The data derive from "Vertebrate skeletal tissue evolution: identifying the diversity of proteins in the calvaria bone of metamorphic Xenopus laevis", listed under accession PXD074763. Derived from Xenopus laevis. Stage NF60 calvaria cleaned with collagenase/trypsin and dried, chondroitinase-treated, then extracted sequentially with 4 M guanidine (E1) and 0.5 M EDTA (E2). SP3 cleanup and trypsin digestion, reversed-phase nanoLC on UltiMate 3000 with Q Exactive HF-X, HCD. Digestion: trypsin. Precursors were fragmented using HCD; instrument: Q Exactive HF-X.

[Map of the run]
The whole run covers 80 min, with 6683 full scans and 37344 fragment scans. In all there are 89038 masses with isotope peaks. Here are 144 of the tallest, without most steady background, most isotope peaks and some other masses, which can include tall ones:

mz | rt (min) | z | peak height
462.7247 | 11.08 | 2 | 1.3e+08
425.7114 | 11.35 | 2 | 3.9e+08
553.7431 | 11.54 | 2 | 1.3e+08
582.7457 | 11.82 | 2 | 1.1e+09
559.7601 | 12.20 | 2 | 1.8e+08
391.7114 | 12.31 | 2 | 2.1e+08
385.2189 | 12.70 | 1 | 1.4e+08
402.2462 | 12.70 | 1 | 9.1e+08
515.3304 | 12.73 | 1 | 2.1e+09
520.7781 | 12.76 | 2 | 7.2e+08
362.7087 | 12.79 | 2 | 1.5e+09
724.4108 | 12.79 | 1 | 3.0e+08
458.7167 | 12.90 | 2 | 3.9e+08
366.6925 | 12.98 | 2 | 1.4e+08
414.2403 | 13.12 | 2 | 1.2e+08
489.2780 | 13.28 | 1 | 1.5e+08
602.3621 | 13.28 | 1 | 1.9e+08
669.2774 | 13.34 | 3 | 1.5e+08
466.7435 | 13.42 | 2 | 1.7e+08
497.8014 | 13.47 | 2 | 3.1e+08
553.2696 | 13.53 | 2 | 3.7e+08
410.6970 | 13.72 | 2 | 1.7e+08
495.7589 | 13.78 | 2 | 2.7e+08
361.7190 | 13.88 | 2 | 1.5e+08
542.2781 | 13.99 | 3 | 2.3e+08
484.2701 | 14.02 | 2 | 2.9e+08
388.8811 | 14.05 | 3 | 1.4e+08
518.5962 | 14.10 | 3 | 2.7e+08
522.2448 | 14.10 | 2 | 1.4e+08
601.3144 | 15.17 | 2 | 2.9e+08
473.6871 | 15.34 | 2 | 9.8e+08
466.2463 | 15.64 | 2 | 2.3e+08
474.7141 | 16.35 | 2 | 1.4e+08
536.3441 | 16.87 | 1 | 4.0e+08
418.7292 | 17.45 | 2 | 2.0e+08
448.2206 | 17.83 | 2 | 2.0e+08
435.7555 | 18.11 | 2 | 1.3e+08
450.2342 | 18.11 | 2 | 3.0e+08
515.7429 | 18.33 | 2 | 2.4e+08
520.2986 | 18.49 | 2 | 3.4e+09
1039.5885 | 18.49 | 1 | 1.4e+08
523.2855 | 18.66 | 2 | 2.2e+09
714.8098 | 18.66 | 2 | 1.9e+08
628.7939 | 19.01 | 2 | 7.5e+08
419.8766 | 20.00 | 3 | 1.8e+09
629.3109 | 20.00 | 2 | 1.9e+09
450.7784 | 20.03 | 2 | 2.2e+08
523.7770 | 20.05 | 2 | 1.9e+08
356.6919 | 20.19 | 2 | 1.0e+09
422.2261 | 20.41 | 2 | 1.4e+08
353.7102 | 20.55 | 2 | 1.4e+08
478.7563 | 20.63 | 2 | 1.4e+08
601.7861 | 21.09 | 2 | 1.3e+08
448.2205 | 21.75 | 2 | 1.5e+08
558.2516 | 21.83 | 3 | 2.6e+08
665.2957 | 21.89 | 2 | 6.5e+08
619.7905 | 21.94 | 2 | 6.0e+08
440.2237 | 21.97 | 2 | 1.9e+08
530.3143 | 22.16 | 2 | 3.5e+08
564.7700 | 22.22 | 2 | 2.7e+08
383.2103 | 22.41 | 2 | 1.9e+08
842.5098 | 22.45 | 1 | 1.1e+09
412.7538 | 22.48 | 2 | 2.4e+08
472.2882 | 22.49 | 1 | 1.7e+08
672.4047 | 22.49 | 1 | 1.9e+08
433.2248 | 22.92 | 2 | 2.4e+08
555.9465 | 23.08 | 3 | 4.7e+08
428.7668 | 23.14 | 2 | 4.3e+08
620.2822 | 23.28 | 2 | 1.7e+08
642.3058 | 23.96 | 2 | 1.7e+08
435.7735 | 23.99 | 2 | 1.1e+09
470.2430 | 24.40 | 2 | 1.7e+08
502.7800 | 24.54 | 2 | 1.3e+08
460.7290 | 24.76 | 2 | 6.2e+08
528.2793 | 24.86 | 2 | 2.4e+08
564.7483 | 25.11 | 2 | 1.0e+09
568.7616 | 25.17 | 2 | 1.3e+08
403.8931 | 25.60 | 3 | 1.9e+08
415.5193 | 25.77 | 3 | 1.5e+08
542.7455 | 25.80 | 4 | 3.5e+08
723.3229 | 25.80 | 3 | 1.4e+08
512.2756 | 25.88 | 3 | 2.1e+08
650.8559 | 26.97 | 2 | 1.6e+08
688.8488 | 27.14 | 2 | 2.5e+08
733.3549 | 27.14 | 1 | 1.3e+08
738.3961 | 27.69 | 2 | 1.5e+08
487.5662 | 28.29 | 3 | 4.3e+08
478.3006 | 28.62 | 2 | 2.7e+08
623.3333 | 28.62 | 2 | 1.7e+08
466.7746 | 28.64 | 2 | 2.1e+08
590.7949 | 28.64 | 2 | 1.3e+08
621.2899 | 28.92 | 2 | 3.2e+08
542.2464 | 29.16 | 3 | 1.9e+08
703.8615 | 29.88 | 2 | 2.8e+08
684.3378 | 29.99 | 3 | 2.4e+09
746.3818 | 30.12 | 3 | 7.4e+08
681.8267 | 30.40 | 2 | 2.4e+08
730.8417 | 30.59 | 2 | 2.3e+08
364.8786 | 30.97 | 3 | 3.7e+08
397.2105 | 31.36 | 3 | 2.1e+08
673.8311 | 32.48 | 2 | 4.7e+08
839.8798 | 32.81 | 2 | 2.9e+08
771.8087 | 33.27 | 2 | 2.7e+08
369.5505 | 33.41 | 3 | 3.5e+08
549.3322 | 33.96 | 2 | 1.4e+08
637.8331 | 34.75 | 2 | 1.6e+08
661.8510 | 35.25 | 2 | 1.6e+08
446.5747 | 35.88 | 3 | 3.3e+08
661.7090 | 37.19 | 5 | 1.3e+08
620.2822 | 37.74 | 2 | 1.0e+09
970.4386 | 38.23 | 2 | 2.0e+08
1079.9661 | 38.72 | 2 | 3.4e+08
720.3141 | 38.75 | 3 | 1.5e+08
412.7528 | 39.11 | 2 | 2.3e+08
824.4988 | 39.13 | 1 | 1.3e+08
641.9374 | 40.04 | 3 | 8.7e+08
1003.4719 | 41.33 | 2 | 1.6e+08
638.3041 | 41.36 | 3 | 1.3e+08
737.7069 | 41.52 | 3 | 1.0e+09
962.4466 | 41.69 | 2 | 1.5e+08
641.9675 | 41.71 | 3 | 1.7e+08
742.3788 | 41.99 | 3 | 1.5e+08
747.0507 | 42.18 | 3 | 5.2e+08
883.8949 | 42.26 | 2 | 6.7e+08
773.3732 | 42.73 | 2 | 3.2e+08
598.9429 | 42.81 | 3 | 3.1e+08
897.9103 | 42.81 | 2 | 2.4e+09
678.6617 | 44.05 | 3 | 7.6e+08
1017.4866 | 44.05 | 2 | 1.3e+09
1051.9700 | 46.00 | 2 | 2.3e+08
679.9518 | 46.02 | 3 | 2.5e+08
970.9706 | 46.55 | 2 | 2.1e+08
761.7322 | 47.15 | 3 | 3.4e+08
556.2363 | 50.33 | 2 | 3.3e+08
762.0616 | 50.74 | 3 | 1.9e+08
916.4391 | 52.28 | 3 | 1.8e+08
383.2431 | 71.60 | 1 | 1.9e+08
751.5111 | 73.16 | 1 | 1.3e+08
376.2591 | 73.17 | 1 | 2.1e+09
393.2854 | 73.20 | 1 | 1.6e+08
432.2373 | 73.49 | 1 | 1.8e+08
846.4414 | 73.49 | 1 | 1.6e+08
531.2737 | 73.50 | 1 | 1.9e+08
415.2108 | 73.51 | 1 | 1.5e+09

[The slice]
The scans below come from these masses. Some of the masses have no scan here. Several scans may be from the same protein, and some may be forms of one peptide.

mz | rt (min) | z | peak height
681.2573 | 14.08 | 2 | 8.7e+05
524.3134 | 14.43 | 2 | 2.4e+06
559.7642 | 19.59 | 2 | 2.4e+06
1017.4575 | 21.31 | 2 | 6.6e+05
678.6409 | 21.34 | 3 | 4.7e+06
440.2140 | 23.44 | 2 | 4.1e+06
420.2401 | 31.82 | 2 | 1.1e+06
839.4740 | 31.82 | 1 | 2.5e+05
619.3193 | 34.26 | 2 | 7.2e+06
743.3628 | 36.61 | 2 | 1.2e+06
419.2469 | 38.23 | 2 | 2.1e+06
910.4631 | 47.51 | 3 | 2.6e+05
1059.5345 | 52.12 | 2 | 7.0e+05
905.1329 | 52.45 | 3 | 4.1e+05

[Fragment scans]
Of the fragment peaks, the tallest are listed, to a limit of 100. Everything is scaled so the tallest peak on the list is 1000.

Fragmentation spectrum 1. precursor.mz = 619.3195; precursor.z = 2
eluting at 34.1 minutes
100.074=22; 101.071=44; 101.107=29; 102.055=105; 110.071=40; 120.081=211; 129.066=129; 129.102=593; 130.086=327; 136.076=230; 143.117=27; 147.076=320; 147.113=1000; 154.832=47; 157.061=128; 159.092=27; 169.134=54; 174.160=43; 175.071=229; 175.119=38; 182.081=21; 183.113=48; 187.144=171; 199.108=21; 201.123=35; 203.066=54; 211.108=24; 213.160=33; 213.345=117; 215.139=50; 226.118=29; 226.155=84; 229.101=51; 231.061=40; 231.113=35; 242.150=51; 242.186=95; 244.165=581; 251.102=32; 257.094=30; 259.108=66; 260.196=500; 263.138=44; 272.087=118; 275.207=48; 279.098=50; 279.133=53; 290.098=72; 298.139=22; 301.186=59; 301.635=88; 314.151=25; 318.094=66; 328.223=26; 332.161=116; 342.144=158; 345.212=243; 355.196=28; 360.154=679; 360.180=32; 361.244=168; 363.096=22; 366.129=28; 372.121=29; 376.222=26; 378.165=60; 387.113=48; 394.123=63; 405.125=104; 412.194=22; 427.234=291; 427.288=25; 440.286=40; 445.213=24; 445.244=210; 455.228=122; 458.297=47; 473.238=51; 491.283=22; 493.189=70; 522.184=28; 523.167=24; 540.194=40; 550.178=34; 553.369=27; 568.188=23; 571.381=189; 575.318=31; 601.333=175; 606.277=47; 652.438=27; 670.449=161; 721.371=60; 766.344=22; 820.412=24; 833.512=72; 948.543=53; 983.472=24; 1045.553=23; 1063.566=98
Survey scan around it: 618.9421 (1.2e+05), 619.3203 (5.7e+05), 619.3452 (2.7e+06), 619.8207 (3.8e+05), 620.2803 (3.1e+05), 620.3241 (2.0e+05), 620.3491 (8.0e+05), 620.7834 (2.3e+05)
Fragment ions:
147.113 y1
129.102 y1-H2O
244.165 y2
130.086 y1-NH3
147.076 a2
345.212 y3
136.076 Y immonium
175.071 b2
571.381 y5
187.144 LT-CO internal
670.449 y6
157.061 b2-H2O
272.087 b3-H2O
405.125 b4
1063.566 y9
226.155 y2-H2O
290.098 b3
833.512 y7
493.189 DDYV internal
318.094 SDD internal
394.123 DDY internal
378.165 DYV internal
203.066 SD internal
948.543 y8
279.098 DY internal
215.139 LT internal
387.113 b4-H2O
458.297 y4
263.138 YV internal
231.061 DD internal
540.194 a5
440.286 y4-H2O
550.178 b5-H2O
213.160 VL internal
251.102 DY-CO internal
101.107 K immonium
652.438 y6-H2O
553.369 y5-H2O
376.222 YVL internal
328.223 LLT internal
427.288 VLLT internal
568.188 b5
1045.553 y9-H2O
199.108 TP internal
Peptide call: SSDDYVLLTPK (confidence 99%)
Protein: Pentraxin family member (LOC108699569, A0A1L8FBP5)

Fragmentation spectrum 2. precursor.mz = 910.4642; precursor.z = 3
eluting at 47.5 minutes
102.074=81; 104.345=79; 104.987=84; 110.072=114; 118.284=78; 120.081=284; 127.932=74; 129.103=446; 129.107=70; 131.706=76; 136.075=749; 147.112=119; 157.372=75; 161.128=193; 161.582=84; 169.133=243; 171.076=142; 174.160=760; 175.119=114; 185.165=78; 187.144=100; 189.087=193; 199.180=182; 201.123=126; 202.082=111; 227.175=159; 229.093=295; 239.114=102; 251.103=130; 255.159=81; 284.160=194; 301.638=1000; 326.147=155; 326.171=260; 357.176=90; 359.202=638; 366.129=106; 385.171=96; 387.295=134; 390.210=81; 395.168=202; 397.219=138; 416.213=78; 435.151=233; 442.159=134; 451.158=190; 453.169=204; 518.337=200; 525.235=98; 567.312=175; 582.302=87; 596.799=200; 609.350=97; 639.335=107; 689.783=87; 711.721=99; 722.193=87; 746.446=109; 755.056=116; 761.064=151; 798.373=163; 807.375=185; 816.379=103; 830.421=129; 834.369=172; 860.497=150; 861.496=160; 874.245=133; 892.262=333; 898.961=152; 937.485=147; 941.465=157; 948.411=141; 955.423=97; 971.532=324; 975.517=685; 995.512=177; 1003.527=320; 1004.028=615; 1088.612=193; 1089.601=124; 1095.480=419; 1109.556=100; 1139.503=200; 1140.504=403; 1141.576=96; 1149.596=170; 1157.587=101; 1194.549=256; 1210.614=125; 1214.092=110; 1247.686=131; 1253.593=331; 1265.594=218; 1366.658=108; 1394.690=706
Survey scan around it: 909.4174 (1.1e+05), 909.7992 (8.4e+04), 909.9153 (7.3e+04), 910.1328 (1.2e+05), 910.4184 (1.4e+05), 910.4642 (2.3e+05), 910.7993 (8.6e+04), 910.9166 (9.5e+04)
Fragment ions:
136.075 Y immonium
359.202 y3
1004.028 y18(2+) M+1
971.532 y18-CH4SO(2+)
1003.527 y18(2+)
284.160 b3-H2O
189.087 b2
941.465 y8
171.076 b2-H2O
1247.686 y12-CH4SO
175.119 y1
110.072 H immonium
1214.092 y22(2+)
609.350 y5
1141.576 y10
416.213 b4
Peptide call: TSLNSGYPIDLQQGISLGQM(+15.99)HLPSR as its M+1 isotope (confidence 85%); something else (confidence 15%)
Protein: Pentraxin family member (LOC108699569, A0A1L8FBP5)

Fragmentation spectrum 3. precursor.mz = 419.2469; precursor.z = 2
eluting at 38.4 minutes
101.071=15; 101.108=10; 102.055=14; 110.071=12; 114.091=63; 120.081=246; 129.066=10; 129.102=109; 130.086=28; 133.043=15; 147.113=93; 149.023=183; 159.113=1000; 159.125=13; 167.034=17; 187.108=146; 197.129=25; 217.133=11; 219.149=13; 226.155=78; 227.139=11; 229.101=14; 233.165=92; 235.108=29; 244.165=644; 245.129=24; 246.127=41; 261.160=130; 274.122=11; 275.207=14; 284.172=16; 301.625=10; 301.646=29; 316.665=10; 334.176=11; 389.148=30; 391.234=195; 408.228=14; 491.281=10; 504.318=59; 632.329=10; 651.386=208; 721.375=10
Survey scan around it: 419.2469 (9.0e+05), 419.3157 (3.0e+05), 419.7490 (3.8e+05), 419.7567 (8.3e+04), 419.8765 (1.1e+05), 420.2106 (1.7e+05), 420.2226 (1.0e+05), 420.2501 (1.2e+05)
Fragment ions:
159.113 a2
244.165 y2
120.081 F immonium
651.386 y5
391.234 y3
187.108 b2
261.160 FL internal
129.102 y1-H2O
147.113 y1
233.165 FL-CO internal
226.155 y2-H2O
504.318 y4
130.086 y1-NH3
245.129 FP internal
408.228 FLF internal
334.176 b3
217.133 FP-CO internal
227.139 y2-NH3
101.108 K immonium
Peptide call: SVFLFPK (confidence 99%)
Protein: Pentraxin family member (LOC108699569, A0A1L8FBP5)

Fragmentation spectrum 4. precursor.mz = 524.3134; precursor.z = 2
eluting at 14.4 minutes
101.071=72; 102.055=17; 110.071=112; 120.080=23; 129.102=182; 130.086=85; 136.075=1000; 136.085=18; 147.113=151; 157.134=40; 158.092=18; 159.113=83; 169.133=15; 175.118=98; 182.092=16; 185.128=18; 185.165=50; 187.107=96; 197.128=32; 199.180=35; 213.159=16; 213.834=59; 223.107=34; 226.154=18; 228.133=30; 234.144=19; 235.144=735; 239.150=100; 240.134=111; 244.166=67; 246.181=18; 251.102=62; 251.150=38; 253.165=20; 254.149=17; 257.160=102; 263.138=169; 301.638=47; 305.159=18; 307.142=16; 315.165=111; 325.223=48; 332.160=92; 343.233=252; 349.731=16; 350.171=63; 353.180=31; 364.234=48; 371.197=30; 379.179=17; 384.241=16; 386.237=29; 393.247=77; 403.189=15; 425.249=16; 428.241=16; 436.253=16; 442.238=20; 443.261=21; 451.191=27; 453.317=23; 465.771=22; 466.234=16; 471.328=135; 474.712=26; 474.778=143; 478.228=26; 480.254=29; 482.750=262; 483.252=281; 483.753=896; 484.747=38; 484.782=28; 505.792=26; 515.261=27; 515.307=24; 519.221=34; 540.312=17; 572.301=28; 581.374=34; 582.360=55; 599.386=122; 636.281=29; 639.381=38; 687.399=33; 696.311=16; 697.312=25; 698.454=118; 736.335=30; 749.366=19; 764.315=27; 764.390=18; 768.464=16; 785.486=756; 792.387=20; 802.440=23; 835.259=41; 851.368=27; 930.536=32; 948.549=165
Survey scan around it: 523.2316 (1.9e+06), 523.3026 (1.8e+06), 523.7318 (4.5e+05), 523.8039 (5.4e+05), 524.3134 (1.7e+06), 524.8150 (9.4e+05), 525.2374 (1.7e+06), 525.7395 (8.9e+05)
Fragment ions:
136.075 Y immonium
785.486 y7
235.144 a2
343.233 y3
129.102 y1-H2O
263.138 b2
948.549 y8
147.113 y1
474.778 y8(2+)
471.328 y4
599.386 y5
698.454 y6
315.165 SVQ internal
257.160 QK internal
187.107 SV internal
332.160 b3-H2O
130.086 y1-NH3
159.113 SV-CO internal
393.247 y7(2+)
101.071 Q immonium
350.171 b3
251.102 YS internal
582.360 y5-NH3
325.223 y3-H2O
223.107 YS-CO internal
930.536 y8-H2O
197.128 PV internal
228.133 VQ internal
478.228 YSVQ internal
515.307 p-H2O(2+)
802.440 b7
453.317 y4-H2O
465.771 y8-H2O(2+)
443.261 SVQK internal
226.154 KP internal
246.181 y2
768.464 y7-NH3
349.731 y6(2+)
384.241 y7-H2O(2+)
169.133 PV-CO internal
Peptide call: VYSVQKPVK (confidence 99%)
Protein: Microfibrillar-associated protein 5 isoform X1 (LOC108696041, A0A8J1LAT5)

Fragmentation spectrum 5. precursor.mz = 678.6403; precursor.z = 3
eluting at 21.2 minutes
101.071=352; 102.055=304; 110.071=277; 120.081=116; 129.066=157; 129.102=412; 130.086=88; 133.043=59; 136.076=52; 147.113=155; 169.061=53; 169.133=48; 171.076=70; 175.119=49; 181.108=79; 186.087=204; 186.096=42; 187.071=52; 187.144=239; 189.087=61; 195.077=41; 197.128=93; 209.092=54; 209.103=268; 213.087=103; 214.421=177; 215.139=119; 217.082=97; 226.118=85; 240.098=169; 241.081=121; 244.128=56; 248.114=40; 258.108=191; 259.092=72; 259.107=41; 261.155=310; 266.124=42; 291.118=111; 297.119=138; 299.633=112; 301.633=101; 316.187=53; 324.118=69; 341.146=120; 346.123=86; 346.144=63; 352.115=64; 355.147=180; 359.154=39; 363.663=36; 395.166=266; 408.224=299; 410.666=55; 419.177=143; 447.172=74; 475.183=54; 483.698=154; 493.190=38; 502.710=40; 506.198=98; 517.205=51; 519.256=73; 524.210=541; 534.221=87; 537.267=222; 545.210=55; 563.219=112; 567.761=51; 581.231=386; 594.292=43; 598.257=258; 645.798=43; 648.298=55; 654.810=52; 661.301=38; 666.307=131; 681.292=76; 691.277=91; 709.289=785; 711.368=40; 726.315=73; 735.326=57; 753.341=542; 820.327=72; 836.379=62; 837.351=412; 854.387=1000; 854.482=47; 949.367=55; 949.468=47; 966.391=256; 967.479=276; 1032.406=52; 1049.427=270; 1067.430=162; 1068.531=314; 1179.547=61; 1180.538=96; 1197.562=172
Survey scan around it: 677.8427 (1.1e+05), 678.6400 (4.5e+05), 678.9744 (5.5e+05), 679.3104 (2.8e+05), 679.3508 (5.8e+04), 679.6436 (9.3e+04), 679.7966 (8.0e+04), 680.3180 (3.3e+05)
Fragment ions:
854.387 y7
709.289 b7
753.341 y6
524.210 b5
837.351 b8
129.102 y1-H2O
581.231 b6
101.071 Q immonium
261.155 y2
102.055 E immonium
408.224 y3
110.071 H immonium
967.479 y8
1049.427 b10-H2O
209.103 b2
395.166 b4
966.391 b9
187.144 TL-CO internal
537.267 y4
186.087 GQ internal
258.108 QE internal
355.147 b7(2+)
1197.562 y10
240.098 QE-H2O internal
1067.430 b10
129.066 AG internal
147.113 y1
483.698 b9(2+)
419.177 b8(2+)
666.307 y5
241.081 EE-H2O internal
341.146 QET-H2O internal
215.139 TL internal
120.081 F immonium
563.219 b6-H2O
291.118 b6(2+)
506.198 b5-H2O
217.082 SE internal
197.128 TL-H2O internal
691.277 b7-H2O
130.086 y1-NH3
534.221 b10(2+)
346.123 SEE internal
181.108 a2
681.292 a7
447.172 TSEE internal
519.256 y4-H2O
259.092 EE internal
820.327 b8-NH3
171.076 TS-H2O internal
346.144 b7-H2O(2+)
836.379 y7-H2O
189.087 TS internal
1179.547 y10-H2O
735.326 y6-H2O
244.128 y2-NH3
949.367 b9-NH3
410.666 b8-NH3(2+)
648.298 y5-H2O
475.183 b9-NH3(2+)
316.187 TLT internal
169.061 GE-H2O internal
187.071 GE internal
949.468 y8-H2O
266.124 b3
248.114 b3-H2O
359.154 QET internal
493.190 SEEF internal
Peptide call: HAGEEGQQETLTSEEFNK (confidence 99%)
Protein: Protein S100-A13-like (LOC121397602, A0A8J1LLX8)

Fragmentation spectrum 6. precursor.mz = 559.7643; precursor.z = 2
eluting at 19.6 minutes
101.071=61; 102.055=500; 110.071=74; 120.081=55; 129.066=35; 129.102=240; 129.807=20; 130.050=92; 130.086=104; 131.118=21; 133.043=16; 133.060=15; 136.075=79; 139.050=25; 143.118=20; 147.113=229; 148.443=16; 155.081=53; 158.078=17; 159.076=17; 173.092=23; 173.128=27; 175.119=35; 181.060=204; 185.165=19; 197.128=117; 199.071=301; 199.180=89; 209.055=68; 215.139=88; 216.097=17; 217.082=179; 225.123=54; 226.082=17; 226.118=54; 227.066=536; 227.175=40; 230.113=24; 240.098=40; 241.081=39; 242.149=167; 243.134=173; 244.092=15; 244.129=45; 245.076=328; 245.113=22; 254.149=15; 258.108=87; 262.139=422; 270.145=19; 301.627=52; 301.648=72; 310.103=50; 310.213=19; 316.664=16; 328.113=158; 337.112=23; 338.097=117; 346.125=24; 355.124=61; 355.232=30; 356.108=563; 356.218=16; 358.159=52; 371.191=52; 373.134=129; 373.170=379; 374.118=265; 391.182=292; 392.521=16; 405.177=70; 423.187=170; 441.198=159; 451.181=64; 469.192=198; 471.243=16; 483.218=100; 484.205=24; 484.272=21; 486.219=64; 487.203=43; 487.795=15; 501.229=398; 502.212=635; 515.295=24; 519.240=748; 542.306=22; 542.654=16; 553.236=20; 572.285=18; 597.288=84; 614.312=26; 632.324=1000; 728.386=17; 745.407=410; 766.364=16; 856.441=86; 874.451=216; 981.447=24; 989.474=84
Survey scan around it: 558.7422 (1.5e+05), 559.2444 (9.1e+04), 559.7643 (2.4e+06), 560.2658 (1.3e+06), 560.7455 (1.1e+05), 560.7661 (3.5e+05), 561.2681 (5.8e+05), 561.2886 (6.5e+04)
Fragment ions:
632.324 y5
519.240 y4
502.212 y4-NH3
356.108 b3-H2O
227.066 b2-H2O
102.055 a1
262.139 y2
745.407 y6
501.229 y4-H2O
373.170 y3-H2O
245.076 b2
391.182 y3
374.118 b3
129.102 y1-H2O
147.113 y1
874.451 y7
469.192 b4-H2O
217.082 a2
243.134 EL internal
242.149 IQ internal
373.134 QED internal
130.086 y1-NH3
199.180 LI-CO internal
215.139 EL-CO internal
258.108 QE internal
856.441 y7-H2O
989.474 y8
486.219 IQED internal
355.124 QED-H2O internal
101.071 Q immonium
225.123 EL-H2O internal
358.159 DEL internal
371.191 IQE internal
244.129 y2-H2O
487.203 b4
227.175 LI internal
240.098 QE-H2O internal
355.232 LIQ internal
614.312 y5-H2O
346.125 a3
230.113 QE-CO internal
245.113 y2-NH3
484.272 ELIQ internal
728.386 y6-NH3
316.664 y5(2+)
471.243 DELI internal
356.218 ELI internal
Peptide call: EDELIQEDK (confidence 99%)
Protein: Microfibrillar-associated protein 5 isoform X1 (LOC108696041, A0A8J1LAT5)

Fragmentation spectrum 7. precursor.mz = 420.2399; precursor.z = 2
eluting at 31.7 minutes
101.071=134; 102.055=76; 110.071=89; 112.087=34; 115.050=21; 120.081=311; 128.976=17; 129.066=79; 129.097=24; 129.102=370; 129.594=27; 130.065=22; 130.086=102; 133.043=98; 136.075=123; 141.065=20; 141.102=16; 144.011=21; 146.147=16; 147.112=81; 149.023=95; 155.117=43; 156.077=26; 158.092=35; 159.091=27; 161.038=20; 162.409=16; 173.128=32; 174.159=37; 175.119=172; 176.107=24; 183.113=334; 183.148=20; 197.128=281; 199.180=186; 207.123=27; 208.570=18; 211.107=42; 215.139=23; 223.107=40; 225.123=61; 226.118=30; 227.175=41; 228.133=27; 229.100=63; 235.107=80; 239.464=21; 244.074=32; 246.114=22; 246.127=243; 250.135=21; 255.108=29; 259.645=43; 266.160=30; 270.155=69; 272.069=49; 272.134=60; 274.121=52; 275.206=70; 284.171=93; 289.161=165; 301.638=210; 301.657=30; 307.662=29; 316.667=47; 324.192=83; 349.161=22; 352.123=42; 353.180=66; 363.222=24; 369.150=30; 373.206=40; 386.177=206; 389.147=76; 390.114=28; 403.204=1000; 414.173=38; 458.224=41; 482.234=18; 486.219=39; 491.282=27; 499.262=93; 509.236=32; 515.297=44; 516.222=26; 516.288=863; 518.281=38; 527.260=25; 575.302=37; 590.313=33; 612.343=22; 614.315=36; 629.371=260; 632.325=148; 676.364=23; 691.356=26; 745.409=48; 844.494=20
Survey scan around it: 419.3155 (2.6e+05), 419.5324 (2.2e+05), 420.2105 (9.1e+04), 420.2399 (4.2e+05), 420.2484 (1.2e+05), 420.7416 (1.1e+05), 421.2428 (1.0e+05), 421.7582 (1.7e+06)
Fragment ions:
403.204 y3
516.288 y4
183.113 a2
629.371 y5
386.177 y3-NH3
199.180 LL-CO internal
175.119 y1
289.161 y2
101.071 Q immonium
499.262 y4-NH3
324.192 b3
272.134 y2-NH3
211.107 b2
227.175 LL internal
158.092 y1-NH3
112.087 R-NH3 immonium
228.133 LN internal
612.343 y5-NH3
250.135 y4-NH3(2+)
Peptide call: (-17.03)-QVLLNNR (confidence 98%)
Protein: Pentraxin family member (LOC108699569, A0A1L8FBP5)

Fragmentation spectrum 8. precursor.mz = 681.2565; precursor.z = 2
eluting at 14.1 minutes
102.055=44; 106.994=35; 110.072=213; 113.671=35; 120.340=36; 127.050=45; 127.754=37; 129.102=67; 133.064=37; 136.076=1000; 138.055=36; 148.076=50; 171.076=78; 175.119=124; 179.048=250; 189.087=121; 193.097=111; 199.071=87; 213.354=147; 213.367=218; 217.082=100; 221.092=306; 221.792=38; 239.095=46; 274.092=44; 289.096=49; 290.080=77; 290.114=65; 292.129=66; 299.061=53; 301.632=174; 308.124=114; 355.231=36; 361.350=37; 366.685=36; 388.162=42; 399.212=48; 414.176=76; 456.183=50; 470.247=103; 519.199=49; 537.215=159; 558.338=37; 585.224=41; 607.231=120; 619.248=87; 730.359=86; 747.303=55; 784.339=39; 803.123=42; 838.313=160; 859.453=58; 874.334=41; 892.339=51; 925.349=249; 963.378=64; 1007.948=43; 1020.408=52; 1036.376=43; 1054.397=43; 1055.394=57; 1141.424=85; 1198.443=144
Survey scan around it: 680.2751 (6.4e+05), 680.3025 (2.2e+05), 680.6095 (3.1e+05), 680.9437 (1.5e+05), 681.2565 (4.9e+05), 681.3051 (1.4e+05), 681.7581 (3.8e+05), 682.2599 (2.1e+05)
Fragment ions:
136.076 Y immonium
221.092 b2
179.048 y1
925.349 y8
110.072 H immonium
838.313 y7
1198.443 y11
189.087 SE-CO internal
607.231 y4
308.124 b3
193.097 a2
217.082 SE internal
199.071 SE-H2O internal
1141.424 y10
290.080 y2-NH3
292.129 YQ internal
290.114 b3-H2O
1055.394 b10
892.339 b9
519.199 b10-H2O(2+)
289.096 y2-H2O
102.055 E immonium
1036.376 y9-H2O
1054.397 y9
388.162 SHY internal
874.334 b9-H2O
Peptide call: YGSESGSSHYQC(+57.02) (confidence 99%)
Protein: Pentraxin family member (LOC108699569, A0A1L8FBP5)

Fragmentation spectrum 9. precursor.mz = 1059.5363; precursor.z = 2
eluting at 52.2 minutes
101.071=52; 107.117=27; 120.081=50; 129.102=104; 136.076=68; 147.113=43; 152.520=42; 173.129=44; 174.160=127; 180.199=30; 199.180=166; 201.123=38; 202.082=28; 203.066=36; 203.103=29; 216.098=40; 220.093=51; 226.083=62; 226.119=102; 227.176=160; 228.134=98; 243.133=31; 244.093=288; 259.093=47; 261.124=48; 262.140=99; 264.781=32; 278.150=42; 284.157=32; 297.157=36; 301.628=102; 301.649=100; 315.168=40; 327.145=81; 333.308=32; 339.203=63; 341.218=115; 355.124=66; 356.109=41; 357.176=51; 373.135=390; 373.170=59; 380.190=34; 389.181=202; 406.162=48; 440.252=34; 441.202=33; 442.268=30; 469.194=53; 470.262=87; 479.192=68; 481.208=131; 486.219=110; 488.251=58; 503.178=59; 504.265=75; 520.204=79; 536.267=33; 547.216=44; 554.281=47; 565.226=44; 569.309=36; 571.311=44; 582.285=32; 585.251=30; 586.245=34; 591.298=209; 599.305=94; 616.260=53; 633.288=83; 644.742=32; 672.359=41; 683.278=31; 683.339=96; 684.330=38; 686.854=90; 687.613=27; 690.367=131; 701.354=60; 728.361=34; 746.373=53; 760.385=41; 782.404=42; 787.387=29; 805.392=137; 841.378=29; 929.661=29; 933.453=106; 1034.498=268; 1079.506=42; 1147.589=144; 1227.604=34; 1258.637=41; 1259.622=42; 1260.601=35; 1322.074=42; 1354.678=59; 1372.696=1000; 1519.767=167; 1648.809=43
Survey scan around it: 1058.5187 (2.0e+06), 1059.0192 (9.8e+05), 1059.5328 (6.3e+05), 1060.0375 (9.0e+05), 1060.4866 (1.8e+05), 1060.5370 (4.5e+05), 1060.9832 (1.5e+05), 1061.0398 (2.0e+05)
Fragment ions:
1372.696 y12
373.135 NEE internal
244.093 NE internal
1034.498 y9
591.298 y5
1519.767 y13
199.180 a2
227.176 b2
1147.589 y10
805.392 y7
690.367 y6
341.218 b3
486.219 LNEE internal
933.453 y8
129.102 y1-H2O
226.119 PQ internal
262.140 y2
228.134 LN internal
683.339 PQLTQD internal
599.305 b5
686.854 y12(2+)
470.262 b4
520.204 NEEF internal
504.265 y4
355.124 NEE-H2O internal
339.203 PQL internal
226.083 NE-H2O internal
373.170 y3-H2O
1354.678 y12-H2O
746.373 b6
101.071 Q immonium
357.176 LNE internal
120.081 F immonium
406.162 EEF internal
259.093 EE internal
173.129 SL-CO internal
571.311 a5
1648.809 y14
147.113 y1
760.385 y13(2+)
672.359 y6-H2O
216.098 NE-CO internal
201.123 SL internal
440.252 PQLT internal
728.361 b6-H2O
243.133 LE internal
442.268 a4
787.387 y7-H2O
Peptide call: LLNEEFPQLTQDVSLEDK (confidence 99%)
Protein: Protein S100-A13-like (LOC121397602, A0A8J1LLX8)

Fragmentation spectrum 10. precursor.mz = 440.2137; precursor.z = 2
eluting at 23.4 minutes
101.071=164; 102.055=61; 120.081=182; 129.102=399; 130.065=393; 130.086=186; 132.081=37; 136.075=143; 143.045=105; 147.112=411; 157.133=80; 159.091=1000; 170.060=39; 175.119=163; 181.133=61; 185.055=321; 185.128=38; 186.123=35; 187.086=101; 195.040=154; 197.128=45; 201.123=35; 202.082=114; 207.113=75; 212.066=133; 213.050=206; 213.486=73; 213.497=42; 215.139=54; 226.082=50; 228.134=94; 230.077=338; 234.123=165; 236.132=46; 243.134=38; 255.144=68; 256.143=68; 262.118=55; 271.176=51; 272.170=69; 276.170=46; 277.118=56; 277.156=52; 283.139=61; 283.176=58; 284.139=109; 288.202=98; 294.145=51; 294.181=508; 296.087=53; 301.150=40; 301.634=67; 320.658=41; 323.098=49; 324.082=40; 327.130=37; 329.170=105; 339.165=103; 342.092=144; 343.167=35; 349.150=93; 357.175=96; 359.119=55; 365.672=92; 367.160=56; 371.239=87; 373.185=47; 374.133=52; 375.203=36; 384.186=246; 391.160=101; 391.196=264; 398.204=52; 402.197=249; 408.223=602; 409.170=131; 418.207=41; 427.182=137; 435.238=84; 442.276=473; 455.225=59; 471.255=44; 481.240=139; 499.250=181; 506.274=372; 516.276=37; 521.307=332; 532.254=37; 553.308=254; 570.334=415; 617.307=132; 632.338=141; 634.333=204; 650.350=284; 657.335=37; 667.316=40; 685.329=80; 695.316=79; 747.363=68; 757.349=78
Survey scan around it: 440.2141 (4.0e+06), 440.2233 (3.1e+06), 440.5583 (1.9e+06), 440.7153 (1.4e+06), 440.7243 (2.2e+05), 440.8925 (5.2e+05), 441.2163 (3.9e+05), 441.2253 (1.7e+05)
Fragment ions:
408.223 y3
294.181 y2
147.112 y1
129.102 y1-H2O
230.077 b2
521.307 y4
650.350 y5
391.196 y3-NH3
213.050 b2-NH3
130.086 y1-NH3
120.081 F immonium
342.092 b3-NH3
632.338 y5-H2O
212.066 b2-H2O
202.082 a2
339.165 NEL-H2O internal
357.175 NEL internal
747.363 y6-NH3
102.055 E immonium
359.119 b3
277.156 y2-NH3
276.170 y2-H2O
375.203 LNF internal
Peptide call: DNELNFK (confidence 90%)
Protein: Protein S100-A13-like (LOC121397602, A0A8J1LLX8)

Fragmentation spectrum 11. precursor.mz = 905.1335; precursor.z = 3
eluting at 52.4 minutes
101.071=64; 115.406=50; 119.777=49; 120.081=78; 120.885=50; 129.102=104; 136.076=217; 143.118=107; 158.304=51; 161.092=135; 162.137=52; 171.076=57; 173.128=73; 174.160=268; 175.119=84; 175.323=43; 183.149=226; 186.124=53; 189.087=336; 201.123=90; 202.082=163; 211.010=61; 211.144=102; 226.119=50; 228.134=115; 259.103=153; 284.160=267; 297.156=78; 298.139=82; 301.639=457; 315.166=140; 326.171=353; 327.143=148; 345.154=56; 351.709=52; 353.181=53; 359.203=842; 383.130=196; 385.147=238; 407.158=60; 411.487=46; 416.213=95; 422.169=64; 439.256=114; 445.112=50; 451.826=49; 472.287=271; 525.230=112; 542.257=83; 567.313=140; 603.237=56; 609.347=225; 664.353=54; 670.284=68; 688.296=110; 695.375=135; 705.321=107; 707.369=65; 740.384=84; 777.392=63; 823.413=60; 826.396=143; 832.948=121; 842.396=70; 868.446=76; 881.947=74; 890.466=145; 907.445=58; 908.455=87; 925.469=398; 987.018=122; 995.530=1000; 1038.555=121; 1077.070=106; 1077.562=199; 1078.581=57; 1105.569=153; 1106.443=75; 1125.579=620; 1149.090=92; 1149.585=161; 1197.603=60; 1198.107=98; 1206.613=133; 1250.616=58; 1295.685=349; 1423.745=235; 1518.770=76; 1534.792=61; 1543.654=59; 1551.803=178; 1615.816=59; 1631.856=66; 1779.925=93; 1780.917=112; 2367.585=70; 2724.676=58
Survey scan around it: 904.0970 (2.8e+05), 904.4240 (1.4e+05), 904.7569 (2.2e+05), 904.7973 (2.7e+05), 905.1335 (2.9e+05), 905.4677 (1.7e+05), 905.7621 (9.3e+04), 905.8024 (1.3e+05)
Fragment ions:
995.530 y18(2+)
359.203 y3
1125.579 y10
925.469 y8
326.171 PID internal
1295.685 y12
189.087 b2
472.287 y4
284.160 b3-H2O
1423.745 y13
183.149 PI-CO internal
609.347 y5
136.076 Y immonium
1077.562 y19(2+) M+1
1551.803 y14
202.082 NS internal
1149.585 y21(2+) M+1
259.103 NSG internal
1105.569 y20(2+)
890.466 y16(2+)
567.313 PIDLQ internal
315.166 SLN internal
161.092 a2
695.375 PIDLQQ internal
987.018 y18-NH3(2+)
832.948 y15(2+)
1038.555 y9
228.134 y4-NH3(2+)
439.256 PIDL internal
1780.917 y16 M+1
705.321 b7-H2O
1077.070 y19(2+)
211.144 PI internal
1198.107 y22-NH3(2+) M+1
416.213 b4
1779.925 y16
1149.090 y21(2+)
201.123 SL internal
908.455 y8-H2O M+1
175.119 y1
740.384 y6
542.257 b6-H2O
297.156 SLN-H2O internal
868.446 y7
881.947 y16-NH3(2+)
173.128 SL-CO internal
101.071 Q immonium
422.169 NSGY internal
1534.792 y14-NH3
1197.603 y22-NH3(2+)
907.445 y8-H2O
171.076 b2-H2O
Peptide call: TSLNSGYPIDLQQGISLGQMHLPSR as its M+1 isotope (confidence 99%)
Protein: Pentraxin family member (LOC108699569, A0A1L8FBP5)

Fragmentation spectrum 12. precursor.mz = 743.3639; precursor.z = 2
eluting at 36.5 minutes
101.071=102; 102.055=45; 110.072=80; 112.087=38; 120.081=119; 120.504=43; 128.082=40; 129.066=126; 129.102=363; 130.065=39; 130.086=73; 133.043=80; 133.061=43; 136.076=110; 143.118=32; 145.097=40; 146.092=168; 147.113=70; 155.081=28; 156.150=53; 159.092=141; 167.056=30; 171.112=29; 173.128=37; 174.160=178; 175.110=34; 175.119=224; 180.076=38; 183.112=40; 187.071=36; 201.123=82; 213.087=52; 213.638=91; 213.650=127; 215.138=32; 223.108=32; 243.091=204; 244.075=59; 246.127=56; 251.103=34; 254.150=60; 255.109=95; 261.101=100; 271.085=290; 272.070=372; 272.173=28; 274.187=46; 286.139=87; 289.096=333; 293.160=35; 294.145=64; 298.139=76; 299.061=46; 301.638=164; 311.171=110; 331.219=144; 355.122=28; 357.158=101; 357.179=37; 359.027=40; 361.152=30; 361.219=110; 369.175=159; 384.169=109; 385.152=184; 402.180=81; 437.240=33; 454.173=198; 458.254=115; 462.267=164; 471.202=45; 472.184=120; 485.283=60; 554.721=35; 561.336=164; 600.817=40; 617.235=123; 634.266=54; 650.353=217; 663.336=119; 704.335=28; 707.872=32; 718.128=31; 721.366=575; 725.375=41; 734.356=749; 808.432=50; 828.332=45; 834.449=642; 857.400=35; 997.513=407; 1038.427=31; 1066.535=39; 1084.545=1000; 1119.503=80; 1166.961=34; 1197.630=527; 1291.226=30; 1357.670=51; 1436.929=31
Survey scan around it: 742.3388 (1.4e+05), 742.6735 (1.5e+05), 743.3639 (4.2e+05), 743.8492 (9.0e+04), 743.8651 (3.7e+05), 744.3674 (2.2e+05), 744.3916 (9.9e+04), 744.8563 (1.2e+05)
Fragment ions:
1084.545 y9
734.356 p-H2O(2+)
834.449 y7
721.366 y6
1197.630 y10
997.513 y8
272.070 b2-NH3
289.096 b2
271.085 b2-H2O
175.119 y1
385.152 b3-NH3
561.336 y5
462.267 y4
472.184 b4-NH3
361.219 y3
136.076 Y immonium
384.169 b3-H2O
101.071 a1
261.101 a2
201.123 IS internal
402.180 b3
133.043 C(cam) immonium
634.266 b5-H2O
1357.670 y11
274.187 y2
471.202 b4-H2O
183.112 IS-H2O internal
1066.535 y9-H2O
112.087 R-NH3 immonium
173.128 IS-CO internal
251.103 SY internal
223.108 SY-CO internal
361.152 C(+57.02)IS internal
704.335 y6-NH3
Peptide call: QC(+57.02)ISYLC(+57.02)VTSVR (confidence 99%)
Protein: Microfibrillar-associated protein 5 isoform X1 (LOC108696041, A0A8J1LAT5)

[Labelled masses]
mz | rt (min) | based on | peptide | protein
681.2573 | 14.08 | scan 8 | YGSESGSSHYQC(+57.02) | Pentraxin family member (A0A1L8FBP5)
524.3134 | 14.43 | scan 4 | VYSVQKPVK | Microfibrillar-associated protein 5 isoform X1 (A0A8J1LAT5)
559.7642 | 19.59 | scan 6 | EDELIQEDK | Microfibrillar-associated protein 5 isoform X1 (A0A8J1LAT5)
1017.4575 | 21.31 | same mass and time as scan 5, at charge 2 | HAGEEGQQETLTSEEFNK | Protein S100-A13-like (A0A8J1LLX8)
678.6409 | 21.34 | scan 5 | HAGEEGQQETLTSEEFNK | Protein S100-A13-like (A0A8J1LLX8)
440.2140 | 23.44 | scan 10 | DNELNFK | Protein S100-A13-like (A0A8J1LLX8)
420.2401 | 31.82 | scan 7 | (-17.03)-QVLLNNR | Pentraxin family member (A0A1L8FBP5)
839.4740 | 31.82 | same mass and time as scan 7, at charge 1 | (-17.03)-QVLLNNR | Pentraxin family member (A0A1L8FBP5)
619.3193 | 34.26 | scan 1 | SSDDYVLLTPK | Pentraxin family member (A0A1L8FBP5)
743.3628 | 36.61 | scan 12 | QC(+57.02)ISYLC(+57.02)VTSVR | Microfibrillar-associated protein 5 isoform X1 (A0A8J1LAT5)
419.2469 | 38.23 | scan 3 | SVFLFPK | Pentraxin family member (A0A1L8FBP5)
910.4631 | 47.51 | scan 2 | TSLNSGYPIDLQQGISLGQM(+15.99)HLPSR as its M+1 isotope | Pentraxin family member (A0A1L8FBP5)
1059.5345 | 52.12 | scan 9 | LLNEEFPQLTQDVSLEDK | Protein S100-A13-like (A0A8J1LLX8)
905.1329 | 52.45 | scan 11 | TSLNSGYPIDLQQGISLGQMHLPSR as its M+1 isotope | Pentraxin family member (A0A1L8FBP5)

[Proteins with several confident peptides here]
- Scans 1, 2, 3, 7, 8 and 11: 5 peptides of Pentraxin family member (LOC108699569, A0A1L8FBP5). These scans cover residues 21-27, 29-39, 130-154, 195-201 and 231-242 of its 245 residues.
- Scans 4, 6 and 12: 3 peptides of Microfibrillar-associated protein 5 isoform X1 (LOC108696041, A0A8J1LAT5). These scans cover residues 71-91 and 108-116 of its 145 residues.
- Scans 5, 9 and 10: 3 peptides of Protein S100-A13-like (LOC121397602, A0A8J1LLX8). These scans cover residues 22-57 and 66-72 of its 94 residues.